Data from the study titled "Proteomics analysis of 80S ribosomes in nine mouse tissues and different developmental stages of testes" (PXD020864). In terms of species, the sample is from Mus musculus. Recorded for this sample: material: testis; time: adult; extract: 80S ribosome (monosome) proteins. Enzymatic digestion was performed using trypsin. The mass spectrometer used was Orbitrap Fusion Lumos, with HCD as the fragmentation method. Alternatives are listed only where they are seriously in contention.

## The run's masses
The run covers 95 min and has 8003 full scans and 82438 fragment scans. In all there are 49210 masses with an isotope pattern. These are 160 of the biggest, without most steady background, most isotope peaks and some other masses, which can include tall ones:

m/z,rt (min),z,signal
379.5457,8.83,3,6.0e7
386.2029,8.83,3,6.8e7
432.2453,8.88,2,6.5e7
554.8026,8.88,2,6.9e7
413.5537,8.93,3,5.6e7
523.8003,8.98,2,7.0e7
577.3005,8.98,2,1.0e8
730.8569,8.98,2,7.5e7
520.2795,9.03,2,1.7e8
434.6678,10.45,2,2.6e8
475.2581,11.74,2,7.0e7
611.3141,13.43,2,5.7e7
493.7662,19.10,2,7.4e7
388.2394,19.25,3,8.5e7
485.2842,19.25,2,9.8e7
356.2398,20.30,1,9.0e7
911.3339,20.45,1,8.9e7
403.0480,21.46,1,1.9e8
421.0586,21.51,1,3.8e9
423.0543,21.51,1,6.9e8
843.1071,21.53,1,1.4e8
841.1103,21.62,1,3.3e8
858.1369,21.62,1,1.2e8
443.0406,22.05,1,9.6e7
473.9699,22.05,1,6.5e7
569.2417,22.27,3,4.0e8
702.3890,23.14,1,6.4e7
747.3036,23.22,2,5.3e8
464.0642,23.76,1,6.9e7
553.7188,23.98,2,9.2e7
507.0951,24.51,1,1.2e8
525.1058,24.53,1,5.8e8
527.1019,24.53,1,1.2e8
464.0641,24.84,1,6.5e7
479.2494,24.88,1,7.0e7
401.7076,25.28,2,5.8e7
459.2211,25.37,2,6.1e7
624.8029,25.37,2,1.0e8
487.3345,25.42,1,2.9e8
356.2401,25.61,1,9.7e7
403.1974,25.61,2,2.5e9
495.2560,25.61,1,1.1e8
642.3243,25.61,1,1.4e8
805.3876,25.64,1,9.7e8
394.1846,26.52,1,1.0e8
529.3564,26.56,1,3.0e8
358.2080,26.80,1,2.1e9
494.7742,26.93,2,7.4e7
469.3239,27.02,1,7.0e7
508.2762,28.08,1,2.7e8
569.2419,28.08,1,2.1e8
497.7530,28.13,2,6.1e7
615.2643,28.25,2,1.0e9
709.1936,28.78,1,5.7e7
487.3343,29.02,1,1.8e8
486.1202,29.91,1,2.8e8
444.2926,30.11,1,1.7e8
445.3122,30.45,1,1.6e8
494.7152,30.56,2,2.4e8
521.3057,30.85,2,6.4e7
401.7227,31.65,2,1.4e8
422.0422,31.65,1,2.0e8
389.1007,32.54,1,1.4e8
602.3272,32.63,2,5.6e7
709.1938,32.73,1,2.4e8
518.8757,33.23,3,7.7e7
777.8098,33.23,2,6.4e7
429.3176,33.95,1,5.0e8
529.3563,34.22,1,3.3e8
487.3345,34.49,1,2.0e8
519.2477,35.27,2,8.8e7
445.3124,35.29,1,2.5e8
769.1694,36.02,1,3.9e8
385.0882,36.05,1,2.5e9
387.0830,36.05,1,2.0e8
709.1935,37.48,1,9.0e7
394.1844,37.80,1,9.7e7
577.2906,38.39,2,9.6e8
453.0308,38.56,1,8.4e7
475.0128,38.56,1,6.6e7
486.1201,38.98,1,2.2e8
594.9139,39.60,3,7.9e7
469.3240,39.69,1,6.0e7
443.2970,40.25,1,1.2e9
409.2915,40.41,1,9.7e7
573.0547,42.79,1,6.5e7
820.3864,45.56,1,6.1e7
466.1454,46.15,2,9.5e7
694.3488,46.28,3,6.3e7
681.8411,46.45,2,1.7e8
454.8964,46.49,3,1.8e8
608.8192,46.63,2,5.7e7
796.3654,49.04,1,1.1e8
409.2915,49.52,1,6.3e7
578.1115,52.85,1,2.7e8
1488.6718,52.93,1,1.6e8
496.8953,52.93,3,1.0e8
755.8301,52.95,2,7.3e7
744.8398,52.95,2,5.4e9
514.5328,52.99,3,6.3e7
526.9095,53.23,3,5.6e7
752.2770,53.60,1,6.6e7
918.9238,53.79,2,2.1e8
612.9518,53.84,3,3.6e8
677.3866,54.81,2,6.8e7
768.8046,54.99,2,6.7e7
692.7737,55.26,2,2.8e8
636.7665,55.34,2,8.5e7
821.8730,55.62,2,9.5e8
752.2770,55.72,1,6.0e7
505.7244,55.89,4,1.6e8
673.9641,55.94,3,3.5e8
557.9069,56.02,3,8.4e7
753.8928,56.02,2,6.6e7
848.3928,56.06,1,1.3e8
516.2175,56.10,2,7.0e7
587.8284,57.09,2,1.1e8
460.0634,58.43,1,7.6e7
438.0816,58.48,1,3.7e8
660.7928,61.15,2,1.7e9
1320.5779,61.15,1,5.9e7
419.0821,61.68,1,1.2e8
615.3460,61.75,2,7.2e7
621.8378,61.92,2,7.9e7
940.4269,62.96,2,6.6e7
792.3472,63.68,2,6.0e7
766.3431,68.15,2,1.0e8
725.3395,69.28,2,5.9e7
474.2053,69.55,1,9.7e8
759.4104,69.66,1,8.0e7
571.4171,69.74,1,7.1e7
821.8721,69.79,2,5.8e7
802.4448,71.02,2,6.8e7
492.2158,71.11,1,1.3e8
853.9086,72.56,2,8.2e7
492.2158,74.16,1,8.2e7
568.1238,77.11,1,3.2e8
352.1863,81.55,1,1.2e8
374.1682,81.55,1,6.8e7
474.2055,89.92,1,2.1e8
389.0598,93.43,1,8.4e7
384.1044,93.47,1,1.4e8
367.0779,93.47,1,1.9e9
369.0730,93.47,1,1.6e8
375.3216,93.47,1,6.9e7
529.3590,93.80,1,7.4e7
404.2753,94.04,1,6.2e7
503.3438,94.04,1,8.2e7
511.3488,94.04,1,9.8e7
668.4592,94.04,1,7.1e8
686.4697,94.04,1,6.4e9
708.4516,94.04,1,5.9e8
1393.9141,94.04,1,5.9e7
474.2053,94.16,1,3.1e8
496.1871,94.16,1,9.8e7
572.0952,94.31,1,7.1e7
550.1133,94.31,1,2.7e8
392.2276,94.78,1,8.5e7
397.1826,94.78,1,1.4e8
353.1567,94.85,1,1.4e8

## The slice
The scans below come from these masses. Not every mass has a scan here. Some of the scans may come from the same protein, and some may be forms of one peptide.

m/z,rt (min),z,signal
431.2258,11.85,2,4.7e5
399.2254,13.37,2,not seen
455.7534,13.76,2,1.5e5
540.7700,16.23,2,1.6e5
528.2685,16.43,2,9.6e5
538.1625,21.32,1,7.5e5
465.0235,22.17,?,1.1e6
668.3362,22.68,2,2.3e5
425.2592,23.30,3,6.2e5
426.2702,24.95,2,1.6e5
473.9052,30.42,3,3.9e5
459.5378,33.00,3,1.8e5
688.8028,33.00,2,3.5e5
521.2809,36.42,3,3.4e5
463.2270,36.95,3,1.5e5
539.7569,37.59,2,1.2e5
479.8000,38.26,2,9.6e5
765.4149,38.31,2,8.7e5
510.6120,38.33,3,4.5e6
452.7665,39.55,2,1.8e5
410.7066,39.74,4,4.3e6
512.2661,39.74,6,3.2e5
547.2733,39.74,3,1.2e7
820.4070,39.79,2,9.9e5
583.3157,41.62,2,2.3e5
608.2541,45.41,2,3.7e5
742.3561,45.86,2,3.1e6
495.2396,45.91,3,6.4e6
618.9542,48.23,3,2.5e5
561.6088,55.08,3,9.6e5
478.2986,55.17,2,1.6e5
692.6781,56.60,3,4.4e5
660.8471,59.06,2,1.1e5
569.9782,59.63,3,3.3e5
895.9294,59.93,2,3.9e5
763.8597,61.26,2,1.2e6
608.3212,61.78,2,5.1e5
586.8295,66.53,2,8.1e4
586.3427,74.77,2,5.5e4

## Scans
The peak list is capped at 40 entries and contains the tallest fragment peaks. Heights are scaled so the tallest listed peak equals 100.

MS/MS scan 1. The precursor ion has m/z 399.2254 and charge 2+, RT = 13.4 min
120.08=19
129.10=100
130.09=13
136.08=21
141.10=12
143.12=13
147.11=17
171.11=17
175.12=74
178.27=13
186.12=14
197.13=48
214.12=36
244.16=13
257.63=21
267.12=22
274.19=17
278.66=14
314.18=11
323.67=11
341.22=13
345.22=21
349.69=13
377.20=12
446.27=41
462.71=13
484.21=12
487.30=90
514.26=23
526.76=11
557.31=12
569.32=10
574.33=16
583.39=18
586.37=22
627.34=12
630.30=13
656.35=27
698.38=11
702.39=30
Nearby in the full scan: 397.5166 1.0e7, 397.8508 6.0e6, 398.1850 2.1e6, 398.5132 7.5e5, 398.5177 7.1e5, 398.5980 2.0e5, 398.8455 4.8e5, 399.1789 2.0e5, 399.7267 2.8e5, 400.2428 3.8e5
First choice: VALHMAR - 0.80
Protein: Lymphokine-activated killer T-cell-originated protein kinase (Pbk, Q9JJ78), if the peptide is right
Assignments: y1 175.12; y3 377.20; y4 514.26; y4 2+ 257.63; y5 627.34; y5 2+ 314.18; y6 698.38; y6 2+ 349.69; b2 171.11; a2 143.12

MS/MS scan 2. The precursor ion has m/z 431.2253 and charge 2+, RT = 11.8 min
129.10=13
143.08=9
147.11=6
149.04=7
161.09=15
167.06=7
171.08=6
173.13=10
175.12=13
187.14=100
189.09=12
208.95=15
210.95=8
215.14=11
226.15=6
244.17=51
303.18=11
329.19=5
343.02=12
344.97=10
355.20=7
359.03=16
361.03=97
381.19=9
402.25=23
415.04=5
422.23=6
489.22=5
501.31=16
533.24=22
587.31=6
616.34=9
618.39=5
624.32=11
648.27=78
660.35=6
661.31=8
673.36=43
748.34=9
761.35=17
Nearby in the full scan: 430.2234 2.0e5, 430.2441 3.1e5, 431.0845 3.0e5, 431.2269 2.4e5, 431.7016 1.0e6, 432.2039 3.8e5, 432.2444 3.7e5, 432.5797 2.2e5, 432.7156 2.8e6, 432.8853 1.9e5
First choice: STGDVVAGR - 0.99
Protein: Dipeptidyl peptidase 3 (Dpp3, Q99KK7)
Assignments: y1 175.12; y3 303.18; y4 402.25; y5 501.31; y6 616.34; y7 673.36; b2 189.09; b2-H2O 171.08; a2 161.09

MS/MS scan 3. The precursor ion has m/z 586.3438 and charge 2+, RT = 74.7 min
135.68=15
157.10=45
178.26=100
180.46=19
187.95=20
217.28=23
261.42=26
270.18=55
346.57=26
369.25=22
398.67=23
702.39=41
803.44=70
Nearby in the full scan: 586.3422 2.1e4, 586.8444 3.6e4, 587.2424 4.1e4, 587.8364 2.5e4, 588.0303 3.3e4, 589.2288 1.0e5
First choice: [Carbamyl]-ILVTGGSGLVGR - 0.40
Protein: GDP-L-fucose synthase (Gfus, P23591), if the peptide is right
Assignments: y8 702.39; y9 803.44; b1 157.10; b2 270.18; b3 369.25

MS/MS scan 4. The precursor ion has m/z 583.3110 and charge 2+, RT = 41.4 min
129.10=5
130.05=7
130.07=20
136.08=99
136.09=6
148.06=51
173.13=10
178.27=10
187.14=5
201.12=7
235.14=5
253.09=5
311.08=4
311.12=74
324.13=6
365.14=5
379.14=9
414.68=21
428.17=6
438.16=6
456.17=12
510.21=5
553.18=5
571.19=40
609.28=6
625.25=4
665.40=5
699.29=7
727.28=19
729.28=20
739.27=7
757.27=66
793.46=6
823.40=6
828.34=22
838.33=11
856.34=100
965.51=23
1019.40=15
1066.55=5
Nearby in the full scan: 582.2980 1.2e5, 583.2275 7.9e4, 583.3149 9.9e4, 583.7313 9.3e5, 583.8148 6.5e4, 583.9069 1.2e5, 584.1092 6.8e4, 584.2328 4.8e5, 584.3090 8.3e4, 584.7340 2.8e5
First choice: VTGDQTYLLR - 0.90
Protein: LanC-like protein 2 (Lancl2, Q9JJK2)
Assignments: y5 665.40; y6 793.46; y8 965.51; y9 1066.55; b2 201.12; a2 173.13; immonium Y 136.08
Further peaks fit a co-eluting peptide: SC[Carbamidomethyl]AHDWVYE, 2+, precursor 583.73. Ions: y1 148.06; y2 311.12; b4 456.17; b5 571.19; b6 757.27; b7 856.34; b8 1019.40

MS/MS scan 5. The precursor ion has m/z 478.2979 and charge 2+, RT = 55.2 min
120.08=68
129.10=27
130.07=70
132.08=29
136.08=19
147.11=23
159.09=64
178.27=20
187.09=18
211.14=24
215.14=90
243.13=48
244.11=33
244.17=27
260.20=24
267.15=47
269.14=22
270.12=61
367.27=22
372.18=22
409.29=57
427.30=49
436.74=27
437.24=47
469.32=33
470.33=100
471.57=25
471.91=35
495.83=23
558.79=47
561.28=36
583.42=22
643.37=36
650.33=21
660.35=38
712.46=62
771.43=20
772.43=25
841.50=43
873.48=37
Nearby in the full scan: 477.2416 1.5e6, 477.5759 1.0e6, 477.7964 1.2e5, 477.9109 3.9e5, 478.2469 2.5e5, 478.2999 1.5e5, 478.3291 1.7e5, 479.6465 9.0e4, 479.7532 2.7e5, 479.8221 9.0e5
First choice: no confident match

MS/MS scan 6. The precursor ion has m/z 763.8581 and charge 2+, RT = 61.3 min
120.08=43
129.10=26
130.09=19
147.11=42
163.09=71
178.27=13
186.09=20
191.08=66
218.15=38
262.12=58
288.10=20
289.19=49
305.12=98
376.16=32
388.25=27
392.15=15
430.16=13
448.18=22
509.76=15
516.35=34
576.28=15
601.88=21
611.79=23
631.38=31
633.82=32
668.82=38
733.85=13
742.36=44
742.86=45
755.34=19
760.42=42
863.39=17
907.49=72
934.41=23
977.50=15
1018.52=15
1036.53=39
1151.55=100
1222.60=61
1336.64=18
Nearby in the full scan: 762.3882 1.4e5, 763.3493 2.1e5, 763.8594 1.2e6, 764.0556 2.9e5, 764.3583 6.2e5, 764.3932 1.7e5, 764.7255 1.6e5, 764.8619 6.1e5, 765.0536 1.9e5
First choice: [Carbamyl]-FNADEFEDKVAAK - 0.85
Protein: Large ribosomal subunit protein uL16-like (Rpl10l, P86048)
Assignments: y1 147.11; y2 218.15; y3 289.19; y4 388.25; y5 516.35; y6 631.38; y7 760.42; y8 907.49; y9 1036.53; y10 1151.55; y10 2+ 576.28; y11 1222.60; y12 1336.64; y12 2+ 668.82; b1 191.08; b2 305.12; b3 376.16; y1-H2O 129.10; y1-NH3 130.09; y9-H2O 1018.52; y9-H2O 2+ 509.76; b2-NH3 288.10; a1 163.09; precursor-NH3 2+ 755.34; int NA 186.09; int DEF 392.15; immonium F 120.08

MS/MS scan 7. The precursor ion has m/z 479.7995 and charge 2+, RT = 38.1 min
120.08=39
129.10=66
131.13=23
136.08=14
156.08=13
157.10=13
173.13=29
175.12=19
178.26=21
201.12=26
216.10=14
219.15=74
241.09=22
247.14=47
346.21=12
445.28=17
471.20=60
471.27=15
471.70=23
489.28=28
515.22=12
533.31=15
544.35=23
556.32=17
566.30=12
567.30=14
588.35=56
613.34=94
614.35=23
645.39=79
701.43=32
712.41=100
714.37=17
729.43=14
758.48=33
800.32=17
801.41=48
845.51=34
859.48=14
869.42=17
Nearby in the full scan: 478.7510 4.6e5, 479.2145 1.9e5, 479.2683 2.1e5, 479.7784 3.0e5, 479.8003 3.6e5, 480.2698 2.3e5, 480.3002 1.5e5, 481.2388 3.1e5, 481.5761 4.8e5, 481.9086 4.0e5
First choice: LSITVVQAK - 0.99
Protein: Toll-interacting protein (Tollip, Q9QZ06)
Assignments: y3 346.21; y4 445.28; y5 544.35; y6 645.39; y7 758.48; y8 845.51; b2 201.12; y1-H2O 129.10; a2 173.13

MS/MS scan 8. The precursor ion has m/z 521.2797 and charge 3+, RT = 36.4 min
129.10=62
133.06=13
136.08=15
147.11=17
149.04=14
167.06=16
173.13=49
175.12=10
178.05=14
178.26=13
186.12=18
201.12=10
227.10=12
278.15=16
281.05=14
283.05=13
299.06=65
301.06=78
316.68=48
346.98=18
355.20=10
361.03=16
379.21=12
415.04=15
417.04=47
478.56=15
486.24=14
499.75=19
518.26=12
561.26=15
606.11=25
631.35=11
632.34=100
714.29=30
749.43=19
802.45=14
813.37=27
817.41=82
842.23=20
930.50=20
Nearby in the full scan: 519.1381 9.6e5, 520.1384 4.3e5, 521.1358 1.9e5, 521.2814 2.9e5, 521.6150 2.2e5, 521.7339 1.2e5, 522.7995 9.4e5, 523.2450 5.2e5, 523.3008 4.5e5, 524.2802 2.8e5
First choice: KPEYLEGLPEKMK - 0.99
Protein: Glutathione S-transferase Mu 2 (Gstm2, P15626)
Assignments: y1 147.11; y2 278.15; y5 632.34; y5 2+ 316.68; y7 802.45; b3 355.20; b4 518.26; b5 631.35; b7 817.41; b8 930.50; y1-H2O 129.10; int PEKM 486.24; immonium Y 136.08

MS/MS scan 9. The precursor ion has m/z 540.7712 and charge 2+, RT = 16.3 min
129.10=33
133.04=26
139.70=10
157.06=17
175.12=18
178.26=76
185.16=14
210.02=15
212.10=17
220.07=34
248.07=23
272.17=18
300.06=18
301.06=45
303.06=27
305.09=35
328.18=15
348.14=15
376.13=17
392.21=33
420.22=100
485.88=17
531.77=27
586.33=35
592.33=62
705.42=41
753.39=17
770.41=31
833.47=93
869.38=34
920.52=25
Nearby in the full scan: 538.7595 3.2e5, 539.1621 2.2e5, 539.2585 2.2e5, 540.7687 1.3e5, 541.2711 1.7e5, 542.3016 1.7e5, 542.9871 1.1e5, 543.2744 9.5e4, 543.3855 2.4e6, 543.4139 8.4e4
First choice: C[Carbamidomethyl]SGALTVSSAK - 0.99
Protein: Neuroblastoma amplified sequence (Nbas, E9Q411)
Assignments: y4 392.21; y6 592.33; y7 705.42; y9 833.47; y10 920.52; b2 248.07; b3 305.09; b4 376.13; y1-H2O 129.10; a1 133.04; a2 220.07; a4 348.14; precursor-H2O 2+ 531.77

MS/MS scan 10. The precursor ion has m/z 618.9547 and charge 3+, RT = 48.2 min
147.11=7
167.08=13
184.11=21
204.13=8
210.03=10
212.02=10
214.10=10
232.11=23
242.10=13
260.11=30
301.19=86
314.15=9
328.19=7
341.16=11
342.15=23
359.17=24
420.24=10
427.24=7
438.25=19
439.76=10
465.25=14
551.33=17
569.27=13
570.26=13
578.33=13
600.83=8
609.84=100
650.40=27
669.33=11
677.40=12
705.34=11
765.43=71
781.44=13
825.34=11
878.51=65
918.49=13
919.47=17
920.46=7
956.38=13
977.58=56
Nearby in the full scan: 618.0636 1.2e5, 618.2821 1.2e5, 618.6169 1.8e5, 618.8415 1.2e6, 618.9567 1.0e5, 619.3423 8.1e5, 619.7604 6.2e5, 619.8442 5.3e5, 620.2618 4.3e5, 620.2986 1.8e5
First choice: NTETPAWGSLNSGPMHR - 0.60
Protein: Nuclear pore complex protein Nup50 (Nup50l, Q3V2K7), if the peptide is right
Assignments: y13 2+ 705.34

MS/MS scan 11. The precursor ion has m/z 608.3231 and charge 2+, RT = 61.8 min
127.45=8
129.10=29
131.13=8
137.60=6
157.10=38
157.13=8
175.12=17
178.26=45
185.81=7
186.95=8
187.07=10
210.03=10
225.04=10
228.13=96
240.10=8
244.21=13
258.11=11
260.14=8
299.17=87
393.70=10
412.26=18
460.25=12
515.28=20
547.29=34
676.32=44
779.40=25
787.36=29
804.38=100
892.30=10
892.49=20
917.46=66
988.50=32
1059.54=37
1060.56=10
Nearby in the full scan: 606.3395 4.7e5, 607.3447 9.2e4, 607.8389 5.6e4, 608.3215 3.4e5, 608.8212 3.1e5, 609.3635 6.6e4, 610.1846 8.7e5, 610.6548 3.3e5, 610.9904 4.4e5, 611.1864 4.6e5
First choice: [Carbamyl]-LAAIQESGVER - 0.90
Protein: Proteasome subunit beta type-6 (Psmb6, Q60692)
Assignments: y1 175.12; y4 460.25; y5 547.29; y6 676.32; y7 804.38; y8 917.46; y9 988.50; y10 1059.54; b1 157.10; b2 228.13; b3 299.17; b4 412.26; y7-NH3 787.36; a1 129.10; int QE-H2O 240.10; int QE 258.11

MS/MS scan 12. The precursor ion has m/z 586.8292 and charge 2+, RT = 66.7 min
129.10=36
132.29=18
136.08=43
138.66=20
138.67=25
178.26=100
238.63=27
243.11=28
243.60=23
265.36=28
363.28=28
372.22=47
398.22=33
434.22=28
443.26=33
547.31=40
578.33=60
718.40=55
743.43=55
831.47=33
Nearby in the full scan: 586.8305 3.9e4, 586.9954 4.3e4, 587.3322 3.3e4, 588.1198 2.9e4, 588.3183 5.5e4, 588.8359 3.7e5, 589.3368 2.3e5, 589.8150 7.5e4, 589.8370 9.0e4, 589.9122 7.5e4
First choice: QNVLSLLEEK - 0.90
Protein: Fibronectin type 3 and ankyrin repeat domains 1 protein (Fank1, Q9DAM9)
Assignments: y6 718.40; y7 831.47; b2 243.11; y1-H2O 129.10

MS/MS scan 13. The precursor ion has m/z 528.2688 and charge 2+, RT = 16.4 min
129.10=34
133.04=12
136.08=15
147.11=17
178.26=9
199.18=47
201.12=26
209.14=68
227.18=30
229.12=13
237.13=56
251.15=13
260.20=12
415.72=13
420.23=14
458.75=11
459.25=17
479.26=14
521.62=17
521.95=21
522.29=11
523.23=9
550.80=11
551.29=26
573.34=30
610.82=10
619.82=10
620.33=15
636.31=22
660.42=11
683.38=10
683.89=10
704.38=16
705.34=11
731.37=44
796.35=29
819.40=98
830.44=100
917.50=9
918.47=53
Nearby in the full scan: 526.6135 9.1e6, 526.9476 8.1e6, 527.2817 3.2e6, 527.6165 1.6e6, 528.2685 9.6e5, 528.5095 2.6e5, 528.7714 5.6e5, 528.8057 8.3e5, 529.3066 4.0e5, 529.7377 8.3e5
First choice: HVDGNLC[Carbamidomethyl]IK - 0.99
Protein: Signal recognition particle 9 kDa protein (Srp9, P49962)
Assignments: y1 147.11; y2 260.20; y3 420.23; y6 704.38; y7 819.40; y8 918.47; b2 237.13; b5 523.23; b6 636.31; b7 796.35; y1-H2O 129.10; a2 209.14; immonium C(cam) 133.04

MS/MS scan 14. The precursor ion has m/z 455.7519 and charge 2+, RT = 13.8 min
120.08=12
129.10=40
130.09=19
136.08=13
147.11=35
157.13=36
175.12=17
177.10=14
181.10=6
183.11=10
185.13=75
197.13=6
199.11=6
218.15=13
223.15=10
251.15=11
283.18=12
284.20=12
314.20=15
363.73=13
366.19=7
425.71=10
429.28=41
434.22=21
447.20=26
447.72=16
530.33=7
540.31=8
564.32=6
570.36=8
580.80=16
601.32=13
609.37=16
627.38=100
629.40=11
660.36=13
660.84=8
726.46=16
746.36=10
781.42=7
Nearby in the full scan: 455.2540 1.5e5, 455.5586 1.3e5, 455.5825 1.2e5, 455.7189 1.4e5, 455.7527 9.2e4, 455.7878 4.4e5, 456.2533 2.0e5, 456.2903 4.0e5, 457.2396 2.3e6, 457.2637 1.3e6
First choice: HLELAEAK - 0.90
Protein: Transmembrane protein 191 (Tmem191, Q9JJB1)
Assignments: y1 147.11; y2 218.15; y6 660.36; b2 251.15; b5 564.32; y1-H2O 129.10; y1-NH3 130.09; a2 223.15

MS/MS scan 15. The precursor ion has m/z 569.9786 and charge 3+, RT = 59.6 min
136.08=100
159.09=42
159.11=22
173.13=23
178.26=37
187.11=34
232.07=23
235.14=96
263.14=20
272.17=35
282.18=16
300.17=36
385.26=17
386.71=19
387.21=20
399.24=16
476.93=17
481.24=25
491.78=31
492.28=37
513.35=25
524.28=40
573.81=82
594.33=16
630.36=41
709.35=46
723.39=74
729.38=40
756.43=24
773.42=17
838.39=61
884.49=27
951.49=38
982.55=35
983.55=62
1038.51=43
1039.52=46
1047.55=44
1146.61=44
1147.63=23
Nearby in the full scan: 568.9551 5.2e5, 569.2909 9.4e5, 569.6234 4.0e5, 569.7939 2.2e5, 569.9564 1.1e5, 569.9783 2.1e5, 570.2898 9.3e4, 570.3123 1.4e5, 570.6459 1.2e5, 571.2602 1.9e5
First choice: YVWLVYQQDKPLR - 0.99
Protein: Phosphatidylethanolamine-binding protein 2 (Pbp2, Q8VIN1)
Assignments: y3 385.26; y4 513.35; y6 756.43; y7 884.49; y8 1047.55; y8 2+ 524.28; y9 1146.61; y9 2+ 573.81; y10 2+ 630.36; y11 2+ 723.39; b2 263.14; a2 235.14; int WL-CO 272.17; int WL 300.17; int VWL 399.24; immonium Y 136.08; immonium W 159.09

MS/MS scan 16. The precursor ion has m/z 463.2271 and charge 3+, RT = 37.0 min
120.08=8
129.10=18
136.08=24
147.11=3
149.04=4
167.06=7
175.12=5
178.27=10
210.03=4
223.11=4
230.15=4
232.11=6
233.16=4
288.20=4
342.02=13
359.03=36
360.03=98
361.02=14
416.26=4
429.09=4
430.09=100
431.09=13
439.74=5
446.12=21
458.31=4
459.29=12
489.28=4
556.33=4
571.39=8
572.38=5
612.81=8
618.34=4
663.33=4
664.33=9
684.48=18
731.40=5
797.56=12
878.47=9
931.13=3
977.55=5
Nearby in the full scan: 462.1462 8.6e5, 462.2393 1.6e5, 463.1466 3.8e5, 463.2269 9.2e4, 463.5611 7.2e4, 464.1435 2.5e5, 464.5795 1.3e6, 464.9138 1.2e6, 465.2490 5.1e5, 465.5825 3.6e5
First choice: YSC[Carbamidomethyl]VFGEKELR - 0.99
Protein: Embigin (Emb, P21995)
Assignments: y1 175.12; y2 288.20; y6 731.40; y7 878.47; y7 2+ 439.74; y8 977.55; y8 2+ 489.28; y10 2+ 612.81; a2 223.11; immonium F 120.08; immonium Y 136.08

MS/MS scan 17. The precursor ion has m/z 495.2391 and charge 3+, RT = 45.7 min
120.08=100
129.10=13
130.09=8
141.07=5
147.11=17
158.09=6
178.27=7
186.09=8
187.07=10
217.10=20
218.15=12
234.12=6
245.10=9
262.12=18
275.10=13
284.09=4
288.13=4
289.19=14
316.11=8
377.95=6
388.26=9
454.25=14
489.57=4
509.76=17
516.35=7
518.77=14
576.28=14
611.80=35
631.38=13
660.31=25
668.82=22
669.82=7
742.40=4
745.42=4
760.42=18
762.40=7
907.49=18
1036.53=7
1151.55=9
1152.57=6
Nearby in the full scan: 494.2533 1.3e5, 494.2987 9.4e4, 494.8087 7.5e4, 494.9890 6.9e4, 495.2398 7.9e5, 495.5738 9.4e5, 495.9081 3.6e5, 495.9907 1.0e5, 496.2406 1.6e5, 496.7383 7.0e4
Relative to scan 6, the neutral mass is about 43.01 Da lighter. Recurring here: that scan's y5, y6, y7, y8, y9, y10, y10 2+ and y12 2+. Shifted by that mass: scan 6's b2 to 262.12.
First choice: FNADEFEDKVAAK - 0.99
Protein: Large ribosomal subunit protein uL16-like (Rpl10l, P86048)
Assignments: y1 147.11; y2 218.15; y3 289.19; y4 388.26; y5 516.35; y6 631.38; y7 760.42; y8 907.49; y8 2+ 454.25; y9 1036.53; y9 2+ 518.77; y10 1151.55; y10 2+ 576.28; y11 2+ 611.80; y12 2+ 668.82; b2 262.12; y1-H2O 129.10; y1-NH3 130.09; y7-H2O 742.40; y9-H2O 2+ 509.76; a2 234.12; precursor-NH3 3+ 489.57; int NA-CO 158.09; int NA 186.09; int AD 187.07; int ADE 316.11; immonium F 120.08

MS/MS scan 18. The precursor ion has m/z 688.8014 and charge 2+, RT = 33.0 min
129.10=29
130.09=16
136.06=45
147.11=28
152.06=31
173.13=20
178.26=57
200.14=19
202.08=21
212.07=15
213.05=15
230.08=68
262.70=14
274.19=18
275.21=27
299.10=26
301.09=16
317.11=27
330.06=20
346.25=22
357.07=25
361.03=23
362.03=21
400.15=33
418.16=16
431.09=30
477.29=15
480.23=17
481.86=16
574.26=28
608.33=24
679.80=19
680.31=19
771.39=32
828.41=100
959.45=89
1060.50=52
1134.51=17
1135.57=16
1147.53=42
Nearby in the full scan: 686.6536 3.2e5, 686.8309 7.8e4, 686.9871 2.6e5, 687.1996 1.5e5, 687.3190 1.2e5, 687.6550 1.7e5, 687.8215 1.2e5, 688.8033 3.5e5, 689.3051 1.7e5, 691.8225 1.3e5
First choice: DNSTMGYMMAKK - 0.99
Protein: Heat shock protein HSP 90-beta (Hsp90ab1, P11499)
Assignments: y1 147.11; y2 275.21; y3 346.25; y4 477.29; y5 608.33; y6 771.39; y7 828.41; y8 959.45; y8 2+ 480.23; y9 1060.50; y10 1147.53; y10 2+ 574.26; b2 230.08; b3 317.11; b4 418.16; y1-H2O 129.10; y1-NH3 130.09; b2-H2O 212.07; b2-NH3 213.05; b3-H2O 299.10; b4-H2O 400.15; a2 202.08; precursor-H2O 2+ 679.80; int AK 200.14; precursor-H2O 2+ iso1 680.31

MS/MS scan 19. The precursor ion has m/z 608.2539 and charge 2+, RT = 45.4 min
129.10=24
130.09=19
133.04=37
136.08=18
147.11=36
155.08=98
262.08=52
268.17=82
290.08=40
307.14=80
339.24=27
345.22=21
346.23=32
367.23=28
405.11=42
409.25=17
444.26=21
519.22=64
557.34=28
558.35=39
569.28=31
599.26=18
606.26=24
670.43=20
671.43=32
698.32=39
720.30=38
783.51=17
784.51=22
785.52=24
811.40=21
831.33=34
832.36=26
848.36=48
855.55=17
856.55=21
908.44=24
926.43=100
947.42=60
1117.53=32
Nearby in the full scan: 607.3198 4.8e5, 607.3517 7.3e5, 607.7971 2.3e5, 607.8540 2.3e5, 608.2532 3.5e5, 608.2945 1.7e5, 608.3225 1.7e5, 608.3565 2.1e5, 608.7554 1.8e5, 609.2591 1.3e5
First choice: C[Carbamidomethyl]EDLEC[Carbamidomethyl]YVK - 0.99
Protein: Large subunit GTPase 1 homolog (Lsg1, Q3UM18)
Assignments: y1 147.11; y3 409.25; y4 569.28; y5 698.32; y6 811.40; y7 926.43; b2 290.08; b3 405.11; y1-H2O 129.10; y1-NH3 130.09; a1 133.04; a2 262.08; precursor-H2O 2+ 599.26; immonium Y 136.08
Further peaks fit a co-eluting peptide: ETQALILAPTR, 2+, precursor 606.85. Ions: y4 444.26; y5 557.34; y6 670.43; y7 783.51

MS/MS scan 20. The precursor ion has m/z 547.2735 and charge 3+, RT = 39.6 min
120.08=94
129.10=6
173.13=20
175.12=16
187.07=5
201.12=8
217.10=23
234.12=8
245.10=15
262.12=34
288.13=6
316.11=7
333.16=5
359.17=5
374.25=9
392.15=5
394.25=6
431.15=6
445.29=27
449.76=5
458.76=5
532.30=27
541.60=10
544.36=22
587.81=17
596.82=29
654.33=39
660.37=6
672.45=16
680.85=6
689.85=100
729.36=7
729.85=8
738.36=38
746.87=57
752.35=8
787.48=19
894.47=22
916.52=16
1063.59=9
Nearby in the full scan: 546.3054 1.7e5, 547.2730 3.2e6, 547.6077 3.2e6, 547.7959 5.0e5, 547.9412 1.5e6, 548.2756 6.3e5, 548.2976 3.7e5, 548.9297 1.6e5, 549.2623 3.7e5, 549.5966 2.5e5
Compared with scan 17, this peptide measures about 156.10 Da heavier. Recurring here: scan 17's b2. Shifted by that mass: that scan's y2 to 374.25 (y3 here), y3 to 445.29 (y4 here), y4 to 544.36 (y5 here), y5 to 672.45 (y6 here), y6 to 787.48 (y7 here).
First choice: FNADEFEDKVAAKR - 0.99
Protein: Large ribosomal subunit protein uL16-like (Rpl10l, P86048)
Assignments: y1 175.12; y3 374.25; y4 445.29; y5 544.36; y6 672.45; y7 787.48; y7 2+ 394.25; y8 916.52; y8 2+ 458.76; y9 1063.59; y9 2+ 532.30; y10 2+ 596.82; y11 2+ 654.33; y12 2+ 689.85; y13 2+ 746.87; b2 262.12; b3 333.16; y8-H2O 2+ 449.76; y10-H2O 2+ 587.81; y12-H2O 2+ 680.85; y13-NH3 2+ 738.36; b2-NH3 245.10; b4-NH3 431.15; a2 234.12; precursor-NH3 3+ 541.60; int AD 187.07; int ADE 316.11; int DEF 392.15; immonium F 120.08

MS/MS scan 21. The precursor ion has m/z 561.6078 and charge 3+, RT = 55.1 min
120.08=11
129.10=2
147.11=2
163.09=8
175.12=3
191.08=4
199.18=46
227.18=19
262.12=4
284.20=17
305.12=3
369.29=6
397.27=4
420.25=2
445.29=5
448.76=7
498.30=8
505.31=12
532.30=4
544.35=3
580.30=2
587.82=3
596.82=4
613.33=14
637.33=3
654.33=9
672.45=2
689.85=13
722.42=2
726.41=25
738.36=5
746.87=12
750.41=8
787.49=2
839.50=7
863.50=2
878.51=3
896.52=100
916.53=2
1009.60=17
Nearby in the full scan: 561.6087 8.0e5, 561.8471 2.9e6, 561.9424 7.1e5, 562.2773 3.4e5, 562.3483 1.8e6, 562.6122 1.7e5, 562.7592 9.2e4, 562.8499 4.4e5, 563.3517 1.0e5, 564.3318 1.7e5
First choice: no peptide assigned

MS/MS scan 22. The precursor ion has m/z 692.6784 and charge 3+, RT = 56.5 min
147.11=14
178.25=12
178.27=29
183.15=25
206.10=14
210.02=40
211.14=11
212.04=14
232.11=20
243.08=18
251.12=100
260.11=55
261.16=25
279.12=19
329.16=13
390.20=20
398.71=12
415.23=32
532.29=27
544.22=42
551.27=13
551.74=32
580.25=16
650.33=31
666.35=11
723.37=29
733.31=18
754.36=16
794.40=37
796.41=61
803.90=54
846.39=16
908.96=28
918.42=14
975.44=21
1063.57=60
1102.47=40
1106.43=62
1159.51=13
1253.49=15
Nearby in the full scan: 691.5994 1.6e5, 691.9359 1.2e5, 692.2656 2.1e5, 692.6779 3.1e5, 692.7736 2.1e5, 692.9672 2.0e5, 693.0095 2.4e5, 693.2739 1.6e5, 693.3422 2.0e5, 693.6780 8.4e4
First choice: VC[Carbamidomethyl]PLPTTEDPGLPFHPNGK - 0.90
Protein: LanC-like protein 2 (Lancl2, Q9JJK2)
Assignments: y1 147.11; y4 415.23; y7 796.41; y7 2+ 398.71; y10 1063.57; y10 2+ 532.29; y15 2+ 803.90; y17 2+ 908.96; b2 260.11; y7-NH3 2+ 390.20; b6-H2O 650.33; a2 232.11; int PTTED 544.22

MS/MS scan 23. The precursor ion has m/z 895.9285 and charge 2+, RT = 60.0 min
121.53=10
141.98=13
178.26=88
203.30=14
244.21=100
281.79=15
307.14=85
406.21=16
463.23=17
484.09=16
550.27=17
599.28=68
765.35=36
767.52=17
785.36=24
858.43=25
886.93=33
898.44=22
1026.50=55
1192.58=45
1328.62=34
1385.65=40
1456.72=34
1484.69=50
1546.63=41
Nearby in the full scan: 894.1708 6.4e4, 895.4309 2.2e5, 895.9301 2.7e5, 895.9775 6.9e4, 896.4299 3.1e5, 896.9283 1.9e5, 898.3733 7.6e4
First choice: [Acetyl]-ADRVDWLQSQSGVC[Carbamidomethyl]K - 0.99
Protein: A-kinase anchor protein 3 (Akap3, O88987)
Assignments: y2 307.14; y3 406.21; y4 463.23; y5 550.27; y7 765.35; y10 1192.58; b5 599.28; b6 785.36; b7 898.44; b8 1026.50; b11 1328.62; b12 1385.65; b13 1484.69; a13 1456.72; precursor-H2O 2+ 886.93

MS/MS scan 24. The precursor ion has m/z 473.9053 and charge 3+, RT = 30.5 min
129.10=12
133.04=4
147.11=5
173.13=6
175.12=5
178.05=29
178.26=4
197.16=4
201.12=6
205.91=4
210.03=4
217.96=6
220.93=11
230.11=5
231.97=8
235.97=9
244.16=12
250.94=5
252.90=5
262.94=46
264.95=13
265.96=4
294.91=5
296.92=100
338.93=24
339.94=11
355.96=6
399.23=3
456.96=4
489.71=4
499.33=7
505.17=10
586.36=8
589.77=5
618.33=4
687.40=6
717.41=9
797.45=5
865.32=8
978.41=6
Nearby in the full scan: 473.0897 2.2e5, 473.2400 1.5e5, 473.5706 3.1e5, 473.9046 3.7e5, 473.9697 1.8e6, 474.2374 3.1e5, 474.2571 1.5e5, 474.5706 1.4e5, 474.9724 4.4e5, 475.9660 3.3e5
First choice: KISLLC[Carbamidomethyl]DDHYR - 0.80
Protein: Lymphokine-activated killer T-cell-originated protein kinase (Pbk, Q9JJ78), if the peptide is right
Assignments: y1 175.12; y6 865.32; y7 978.41; y7 2+ 489.71; y9 2+ 589.77; immonium C(cam) 133.04

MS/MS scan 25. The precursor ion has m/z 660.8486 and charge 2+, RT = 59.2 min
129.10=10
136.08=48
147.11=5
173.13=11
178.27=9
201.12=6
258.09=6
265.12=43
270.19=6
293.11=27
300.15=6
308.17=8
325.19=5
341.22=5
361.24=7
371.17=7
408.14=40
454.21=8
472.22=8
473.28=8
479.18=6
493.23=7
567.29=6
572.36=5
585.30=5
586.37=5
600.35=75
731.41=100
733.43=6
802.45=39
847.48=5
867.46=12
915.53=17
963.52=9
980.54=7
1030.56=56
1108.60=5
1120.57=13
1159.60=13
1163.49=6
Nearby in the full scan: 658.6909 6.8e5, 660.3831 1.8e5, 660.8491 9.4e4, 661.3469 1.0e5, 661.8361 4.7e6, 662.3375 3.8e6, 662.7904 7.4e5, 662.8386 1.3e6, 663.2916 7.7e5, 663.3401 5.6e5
First choice: SLSADNFIGIQR - 0.90
Protein: Cyclin-Y-like protein 1 (Ccnyl1, D3YUJ3)
Assignments: y4 473.28; y5 586.37; y6 733.43; y7 847.48; y10 1120.57; b2 201.12; a2 173.13
Further peaks fit a co-eluting peptide: YEDLAPC[Carbamidomethyl]ITLK, 2+, precursor 661.83. Ions: y1 147.11; b2 293.11; y3 361.24; b3 408.14; y6 731.41; y7 802.45; y8 915.53; y9 1030.56; y10 1159.60

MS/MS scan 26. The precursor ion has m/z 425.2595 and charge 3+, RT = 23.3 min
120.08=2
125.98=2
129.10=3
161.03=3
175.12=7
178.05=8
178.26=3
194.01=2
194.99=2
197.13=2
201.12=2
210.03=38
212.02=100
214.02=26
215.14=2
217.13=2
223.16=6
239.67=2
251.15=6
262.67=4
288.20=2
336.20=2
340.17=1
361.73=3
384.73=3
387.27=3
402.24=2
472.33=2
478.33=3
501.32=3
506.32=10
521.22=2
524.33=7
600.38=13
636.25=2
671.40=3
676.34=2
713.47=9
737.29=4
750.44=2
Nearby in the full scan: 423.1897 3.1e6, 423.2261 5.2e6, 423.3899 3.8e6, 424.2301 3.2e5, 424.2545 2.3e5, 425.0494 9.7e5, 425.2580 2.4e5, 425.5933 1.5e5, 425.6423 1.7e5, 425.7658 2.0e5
First choice: VRLHPFHVIR - 0.99
Protein: Large ribosomal subunit protein uL16-like (Rpl10l, P86048) (or a close relative)
Assignments: y1 175.12; y2 288.20; y3 387.27; y4 524.33; y4 2+ 262.67; y5 671.40; y5 2+ 336.20; y6 2+ 384.73; b4 506.32; b6 750.44; b2-NH3 2+ 120.08; a4 478.33

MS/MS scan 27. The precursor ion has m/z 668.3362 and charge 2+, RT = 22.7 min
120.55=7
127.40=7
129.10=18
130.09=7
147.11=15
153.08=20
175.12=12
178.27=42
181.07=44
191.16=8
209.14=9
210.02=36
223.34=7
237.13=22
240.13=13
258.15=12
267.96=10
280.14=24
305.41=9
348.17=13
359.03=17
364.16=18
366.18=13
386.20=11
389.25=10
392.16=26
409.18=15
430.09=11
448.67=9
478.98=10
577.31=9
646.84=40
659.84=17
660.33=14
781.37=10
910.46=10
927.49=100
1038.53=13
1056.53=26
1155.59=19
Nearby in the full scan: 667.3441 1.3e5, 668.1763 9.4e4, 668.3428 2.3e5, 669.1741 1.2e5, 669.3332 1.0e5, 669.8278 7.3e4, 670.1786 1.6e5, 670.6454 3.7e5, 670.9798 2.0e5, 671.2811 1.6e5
First choice: [Carbamyl]-HVEPGNAAIQEK - 0.40
Protein: Hydroxyacylglutathione hydrolase, mitochondrial (Hagh, Q99KB8), if the peptide is right
Assignments: y1 147.11; y9 927.49; y10 1056.53; y11 1155.59; b1 181.07; b2 280.14; b3 409.18; y1-H2O 129.10; y1-NH3 130.09; y2-H2O 258.15; y3-H2O 386.20; y9-NH3 910.46; y10-H2O 1038.53; a1 153.08

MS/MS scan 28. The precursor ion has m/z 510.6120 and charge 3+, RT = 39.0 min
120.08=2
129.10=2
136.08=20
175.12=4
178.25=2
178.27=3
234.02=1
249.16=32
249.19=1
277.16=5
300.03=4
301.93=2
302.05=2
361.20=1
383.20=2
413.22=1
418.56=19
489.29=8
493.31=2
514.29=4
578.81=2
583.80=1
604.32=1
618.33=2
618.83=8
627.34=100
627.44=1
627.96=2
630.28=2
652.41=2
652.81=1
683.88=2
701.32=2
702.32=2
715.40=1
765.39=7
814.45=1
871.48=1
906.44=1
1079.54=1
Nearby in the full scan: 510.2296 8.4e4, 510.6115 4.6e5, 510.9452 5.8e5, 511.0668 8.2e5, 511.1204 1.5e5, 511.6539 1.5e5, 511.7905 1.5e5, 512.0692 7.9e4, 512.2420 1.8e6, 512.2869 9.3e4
First choice: YIPERGPLDKWR - 0.99
Protein: Large ribosomal subunit protein uL16-like (Rpl10l, P86048)
Assignments: y1 175.12; y2 361.20; y3 489.29; y4 604.32; y6 814.45; y7 871.48; y8 2+ 514.29; y9 2+ 578.81; y10 2+ 627.34; y10 3+ 418.56; y11 2+ 683.88; b2 277.16; y10-H2O 2+ 618.33; y10-NH3 2+ 618.83; a2 249.16; int PER 383.20; immonium Y 136.08

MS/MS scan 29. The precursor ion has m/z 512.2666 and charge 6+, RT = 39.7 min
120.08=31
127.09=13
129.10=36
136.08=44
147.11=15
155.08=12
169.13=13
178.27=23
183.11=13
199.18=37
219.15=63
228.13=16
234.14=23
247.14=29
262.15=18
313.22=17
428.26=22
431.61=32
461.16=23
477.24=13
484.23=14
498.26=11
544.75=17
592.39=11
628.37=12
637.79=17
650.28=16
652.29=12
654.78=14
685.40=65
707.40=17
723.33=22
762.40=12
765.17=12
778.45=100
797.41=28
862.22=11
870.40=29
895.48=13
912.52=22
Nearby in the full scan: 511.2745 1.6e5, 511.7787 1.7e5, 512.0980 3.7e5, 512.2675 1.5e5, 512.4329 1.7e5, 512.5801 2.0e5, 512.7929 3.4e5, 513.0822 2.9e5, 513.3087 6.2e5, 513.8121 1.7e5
First choice: LLYC[Carbamidomethyl]HPPPGKDPVAFQHQHQQLLESK isolated at M+1 - 0.60
Protein: Large subunit GTPase 1 homolog (Lsg1, Q3UM18), if the peptide is right
Assignments: y1 147.11; y2 234.14; y13 2+ 797.41; y15 2+ 895.48; y1-H2O 129.10; a2 199.18; immonium F 120.08; immonium Y 136.08

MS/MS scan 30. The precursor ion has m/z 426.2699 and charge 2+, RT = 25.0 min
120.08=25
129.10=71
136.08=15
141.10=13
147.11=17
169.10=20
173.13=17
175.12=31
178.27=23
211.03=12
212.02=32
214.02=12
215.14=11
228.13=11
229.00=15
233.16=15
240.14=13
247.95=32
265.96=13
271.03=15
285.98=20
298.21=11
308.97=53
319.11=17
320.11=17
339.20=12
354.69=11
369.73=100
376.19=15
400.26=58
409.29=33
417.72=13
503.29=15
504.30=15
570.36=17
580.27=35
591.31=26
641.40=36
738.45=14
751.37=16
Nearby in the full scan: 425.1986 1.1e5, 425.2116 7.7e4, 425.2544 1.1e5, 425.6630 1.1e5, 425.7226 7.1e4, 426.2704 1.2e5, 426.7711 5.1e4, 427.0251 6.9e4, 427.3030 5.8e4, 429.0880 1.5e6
First choice: IPAAVPVGK - 0.90
Protein: Junctional adhesion molecule C (Jam3, Q9D8B7)
Assignments: y1 147.11; y4 400.26; y6 570.36; y7 641.40; y8 738.45; y8 2+ 369.73; y1-H2O 129.10; int PAA 240.14; int PAAV 339.20

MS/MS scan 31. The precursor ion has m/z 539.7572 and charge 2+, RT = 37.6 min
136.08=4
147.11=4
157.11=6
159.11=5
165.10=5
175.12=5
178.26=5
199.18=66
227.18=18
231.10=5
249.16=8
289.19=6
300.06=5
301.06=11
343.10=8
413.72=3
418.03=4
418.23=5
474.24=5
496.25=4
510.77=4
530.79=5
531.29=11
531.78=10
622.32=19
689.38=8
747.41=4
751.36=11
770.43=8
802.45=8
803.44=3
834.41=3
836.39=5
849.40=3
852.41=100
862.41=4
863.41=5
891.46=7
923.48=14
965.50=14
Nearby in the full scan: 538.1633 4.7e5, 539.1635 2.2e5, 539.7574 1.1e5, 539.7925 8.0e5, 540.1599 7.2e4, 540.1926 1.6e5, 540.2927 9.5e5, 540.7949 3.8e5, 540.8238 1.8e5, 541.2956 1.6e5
First choice: AASC[Carbamidomethyl]GLSAWR - 0.90
Protein: Neuroblastoma amplified sequence (Nbas, E9Q411)
Assignments: y1 175.12; y6 689.38; y7 849.40; y1-H2O 157.11
Further peaks fit a co-eluting peptide: IITEGFEAAK, 2+, precursor 539.79. Ions: y1 147.11; b2 227.18; y3 289.19; y4 418.23; y6 622.32; y7 751.36; y8 852.41; y9 965.50

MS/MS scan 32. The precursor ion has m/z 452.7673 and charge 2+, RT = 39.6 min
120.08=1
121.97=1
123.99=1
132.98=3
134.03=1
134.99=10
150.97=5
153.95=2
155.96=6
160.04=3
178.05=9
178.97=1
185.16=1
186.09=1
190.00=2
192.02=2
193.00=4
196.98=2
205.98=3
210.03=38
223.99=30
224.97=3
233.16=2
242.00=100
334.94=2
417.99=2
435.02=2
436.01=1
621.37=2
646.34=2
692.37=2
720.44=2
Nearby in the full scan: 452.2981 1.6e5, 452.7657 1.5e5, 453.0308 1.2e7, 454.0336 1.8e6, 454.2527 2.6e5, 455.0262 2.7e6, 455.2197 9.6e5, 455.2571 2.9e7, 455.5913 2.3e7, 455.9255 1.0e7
First choice: LVTAMLTR - 0.60
Protein: Neuroblastoma amplified sequence (Nbas, E9Q411), if the peptide is right
Assignments: y6 692.37; a2 185.16

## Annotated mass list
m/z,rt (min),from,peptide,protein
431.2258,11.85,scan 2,STGDVVAGR,Dpp3
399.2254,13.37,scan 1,VALHMAR (uncertain),"Pbk, if the peptide is right"
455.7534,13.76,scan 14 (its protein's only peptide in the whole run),HLELAEAK,Tmem191 (rests on one peptide)
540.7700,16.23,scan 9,C[Carbamidomethyl]SGALTVSSAK,Nbas
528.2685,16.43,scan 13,HVDGNLC[Carbamidomethyl]IK,Srp9
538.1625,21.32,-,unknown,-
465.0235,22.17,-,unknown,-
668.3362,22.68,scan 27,[Carbamyl]-HVEPGNAAIQEK (only a guess),"Hagh, if the peptide is right"
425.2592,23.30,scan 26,VRLHPFHVIR,Rpl10l (or a close relative)
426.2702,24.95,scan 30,IPAAVPVGK,Jam3
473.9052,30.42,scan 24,KISLLC[Carbamidomethyl]DDHYR (uncertain),"Pbk, if the peptide is right"
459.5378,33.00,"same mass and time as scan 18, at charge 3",DNSTMGYMMAKK,Hsp90ab1
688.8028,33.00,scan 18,DNSTMGYMMAKK,Hsp90ab1
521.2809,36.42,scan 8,KPEYLEGLPEKMK,Gstm2
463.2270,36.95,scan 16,YSC[Carbamidomethyl]VFGEKELR,Emb
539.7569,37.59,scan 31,AASC[Carbamidomethyl]GLSAWR,Nbas
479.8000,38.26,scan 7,LSITVVQAK,Tollip
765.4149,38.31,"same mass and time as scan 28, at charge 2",YIPERGPLDKWR,Rpl10l
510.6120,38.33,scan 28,YIPERGPLDKWR,Rpl10l
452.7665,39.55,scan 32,LVTAMLTR (uncertain),"Nbas, if the peptide is right"
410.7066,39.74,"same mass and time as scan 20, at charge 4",FNADEFEDKVAAKR,Rpl10l
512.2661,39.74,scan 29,LLYC[Carbamidomethyl]HPPPGKDPVAFQHQHQQLLESK isolated at M+1 (uncertain),"Lsg1, if the peptide is right"
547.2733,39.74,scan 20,FNADEFEDKVAAKR,Rpl10l
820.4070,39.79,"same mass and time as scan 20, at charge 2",FNADEFEDKVAAKR,Rpl10l
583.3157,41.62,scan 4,VTGDQTYLLR,Lancl2
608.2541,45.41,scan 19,C[Carbamidomethyl]EDLEC[Carbamidomethyl]YVK,Lsg1
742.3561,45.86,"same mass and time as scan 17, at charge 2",FNADEFEDKVAAK,Rpl10l
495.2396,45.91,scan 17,FNADEFEDKVAAK,Rpl10l
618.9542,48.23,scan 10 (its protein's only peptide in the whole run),NTETPAWGSLNSGPMHR (uncertain),"Nup50l, if the peptide is right (rests on one peptide)"
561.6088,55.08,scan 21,unknown,-
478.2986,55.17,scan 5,unknown,-
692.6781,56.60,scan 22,VC[Carbamidomethyl]PLPTTEDPGLPFHPNGK,Lancl2
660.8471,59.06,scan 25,SLSADNFIGIQR,Ccnyl1
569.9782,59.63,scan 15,YVWLVYQQDKPLR,Pbp2
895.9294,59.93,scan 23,[Acetyl]-ADRVDWLQSQSGVC[Carbamidomethyl]K,Akap3
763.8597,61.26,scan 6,[Carbamyl]-FNADEFEDKVAAK,Rpl10l
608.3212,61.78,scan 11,[Carbamyl]-LAAIQESGVER,Psmb6
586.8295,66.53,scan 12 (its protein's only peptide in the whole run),QNVLSLLEEK,Fank1 (rests on one peptide)
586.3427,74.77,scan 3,[Carbamyl]-ILVTGGSGLVGR (only a guess),"Gfus, if the peptide is right"

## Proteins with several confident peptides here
- Scans 4 and 22: 2 peptides of LanC-like protein 2 (Lancl2, Q9JJK2). These scans cover residues 50-68 and 119-128 of its 450 residues.
- Scans 6, 17, 20, 26 and 28: 4 peptides of Large ribosomal subunit protein uL16-like (Rpl10l, P86048). These scans cover residues 89-98, 176-189 and 199-210 of its 214 residues. 1 of the peptides could also come from a close relative.
- Scans 9 and 31: 2 peptides of Neuroblastoma amplified sequence (Nbas, E9Q411). These scans cover residues 265-274 and 405-415 of its 2356 residues. Scan 32 may belong here too.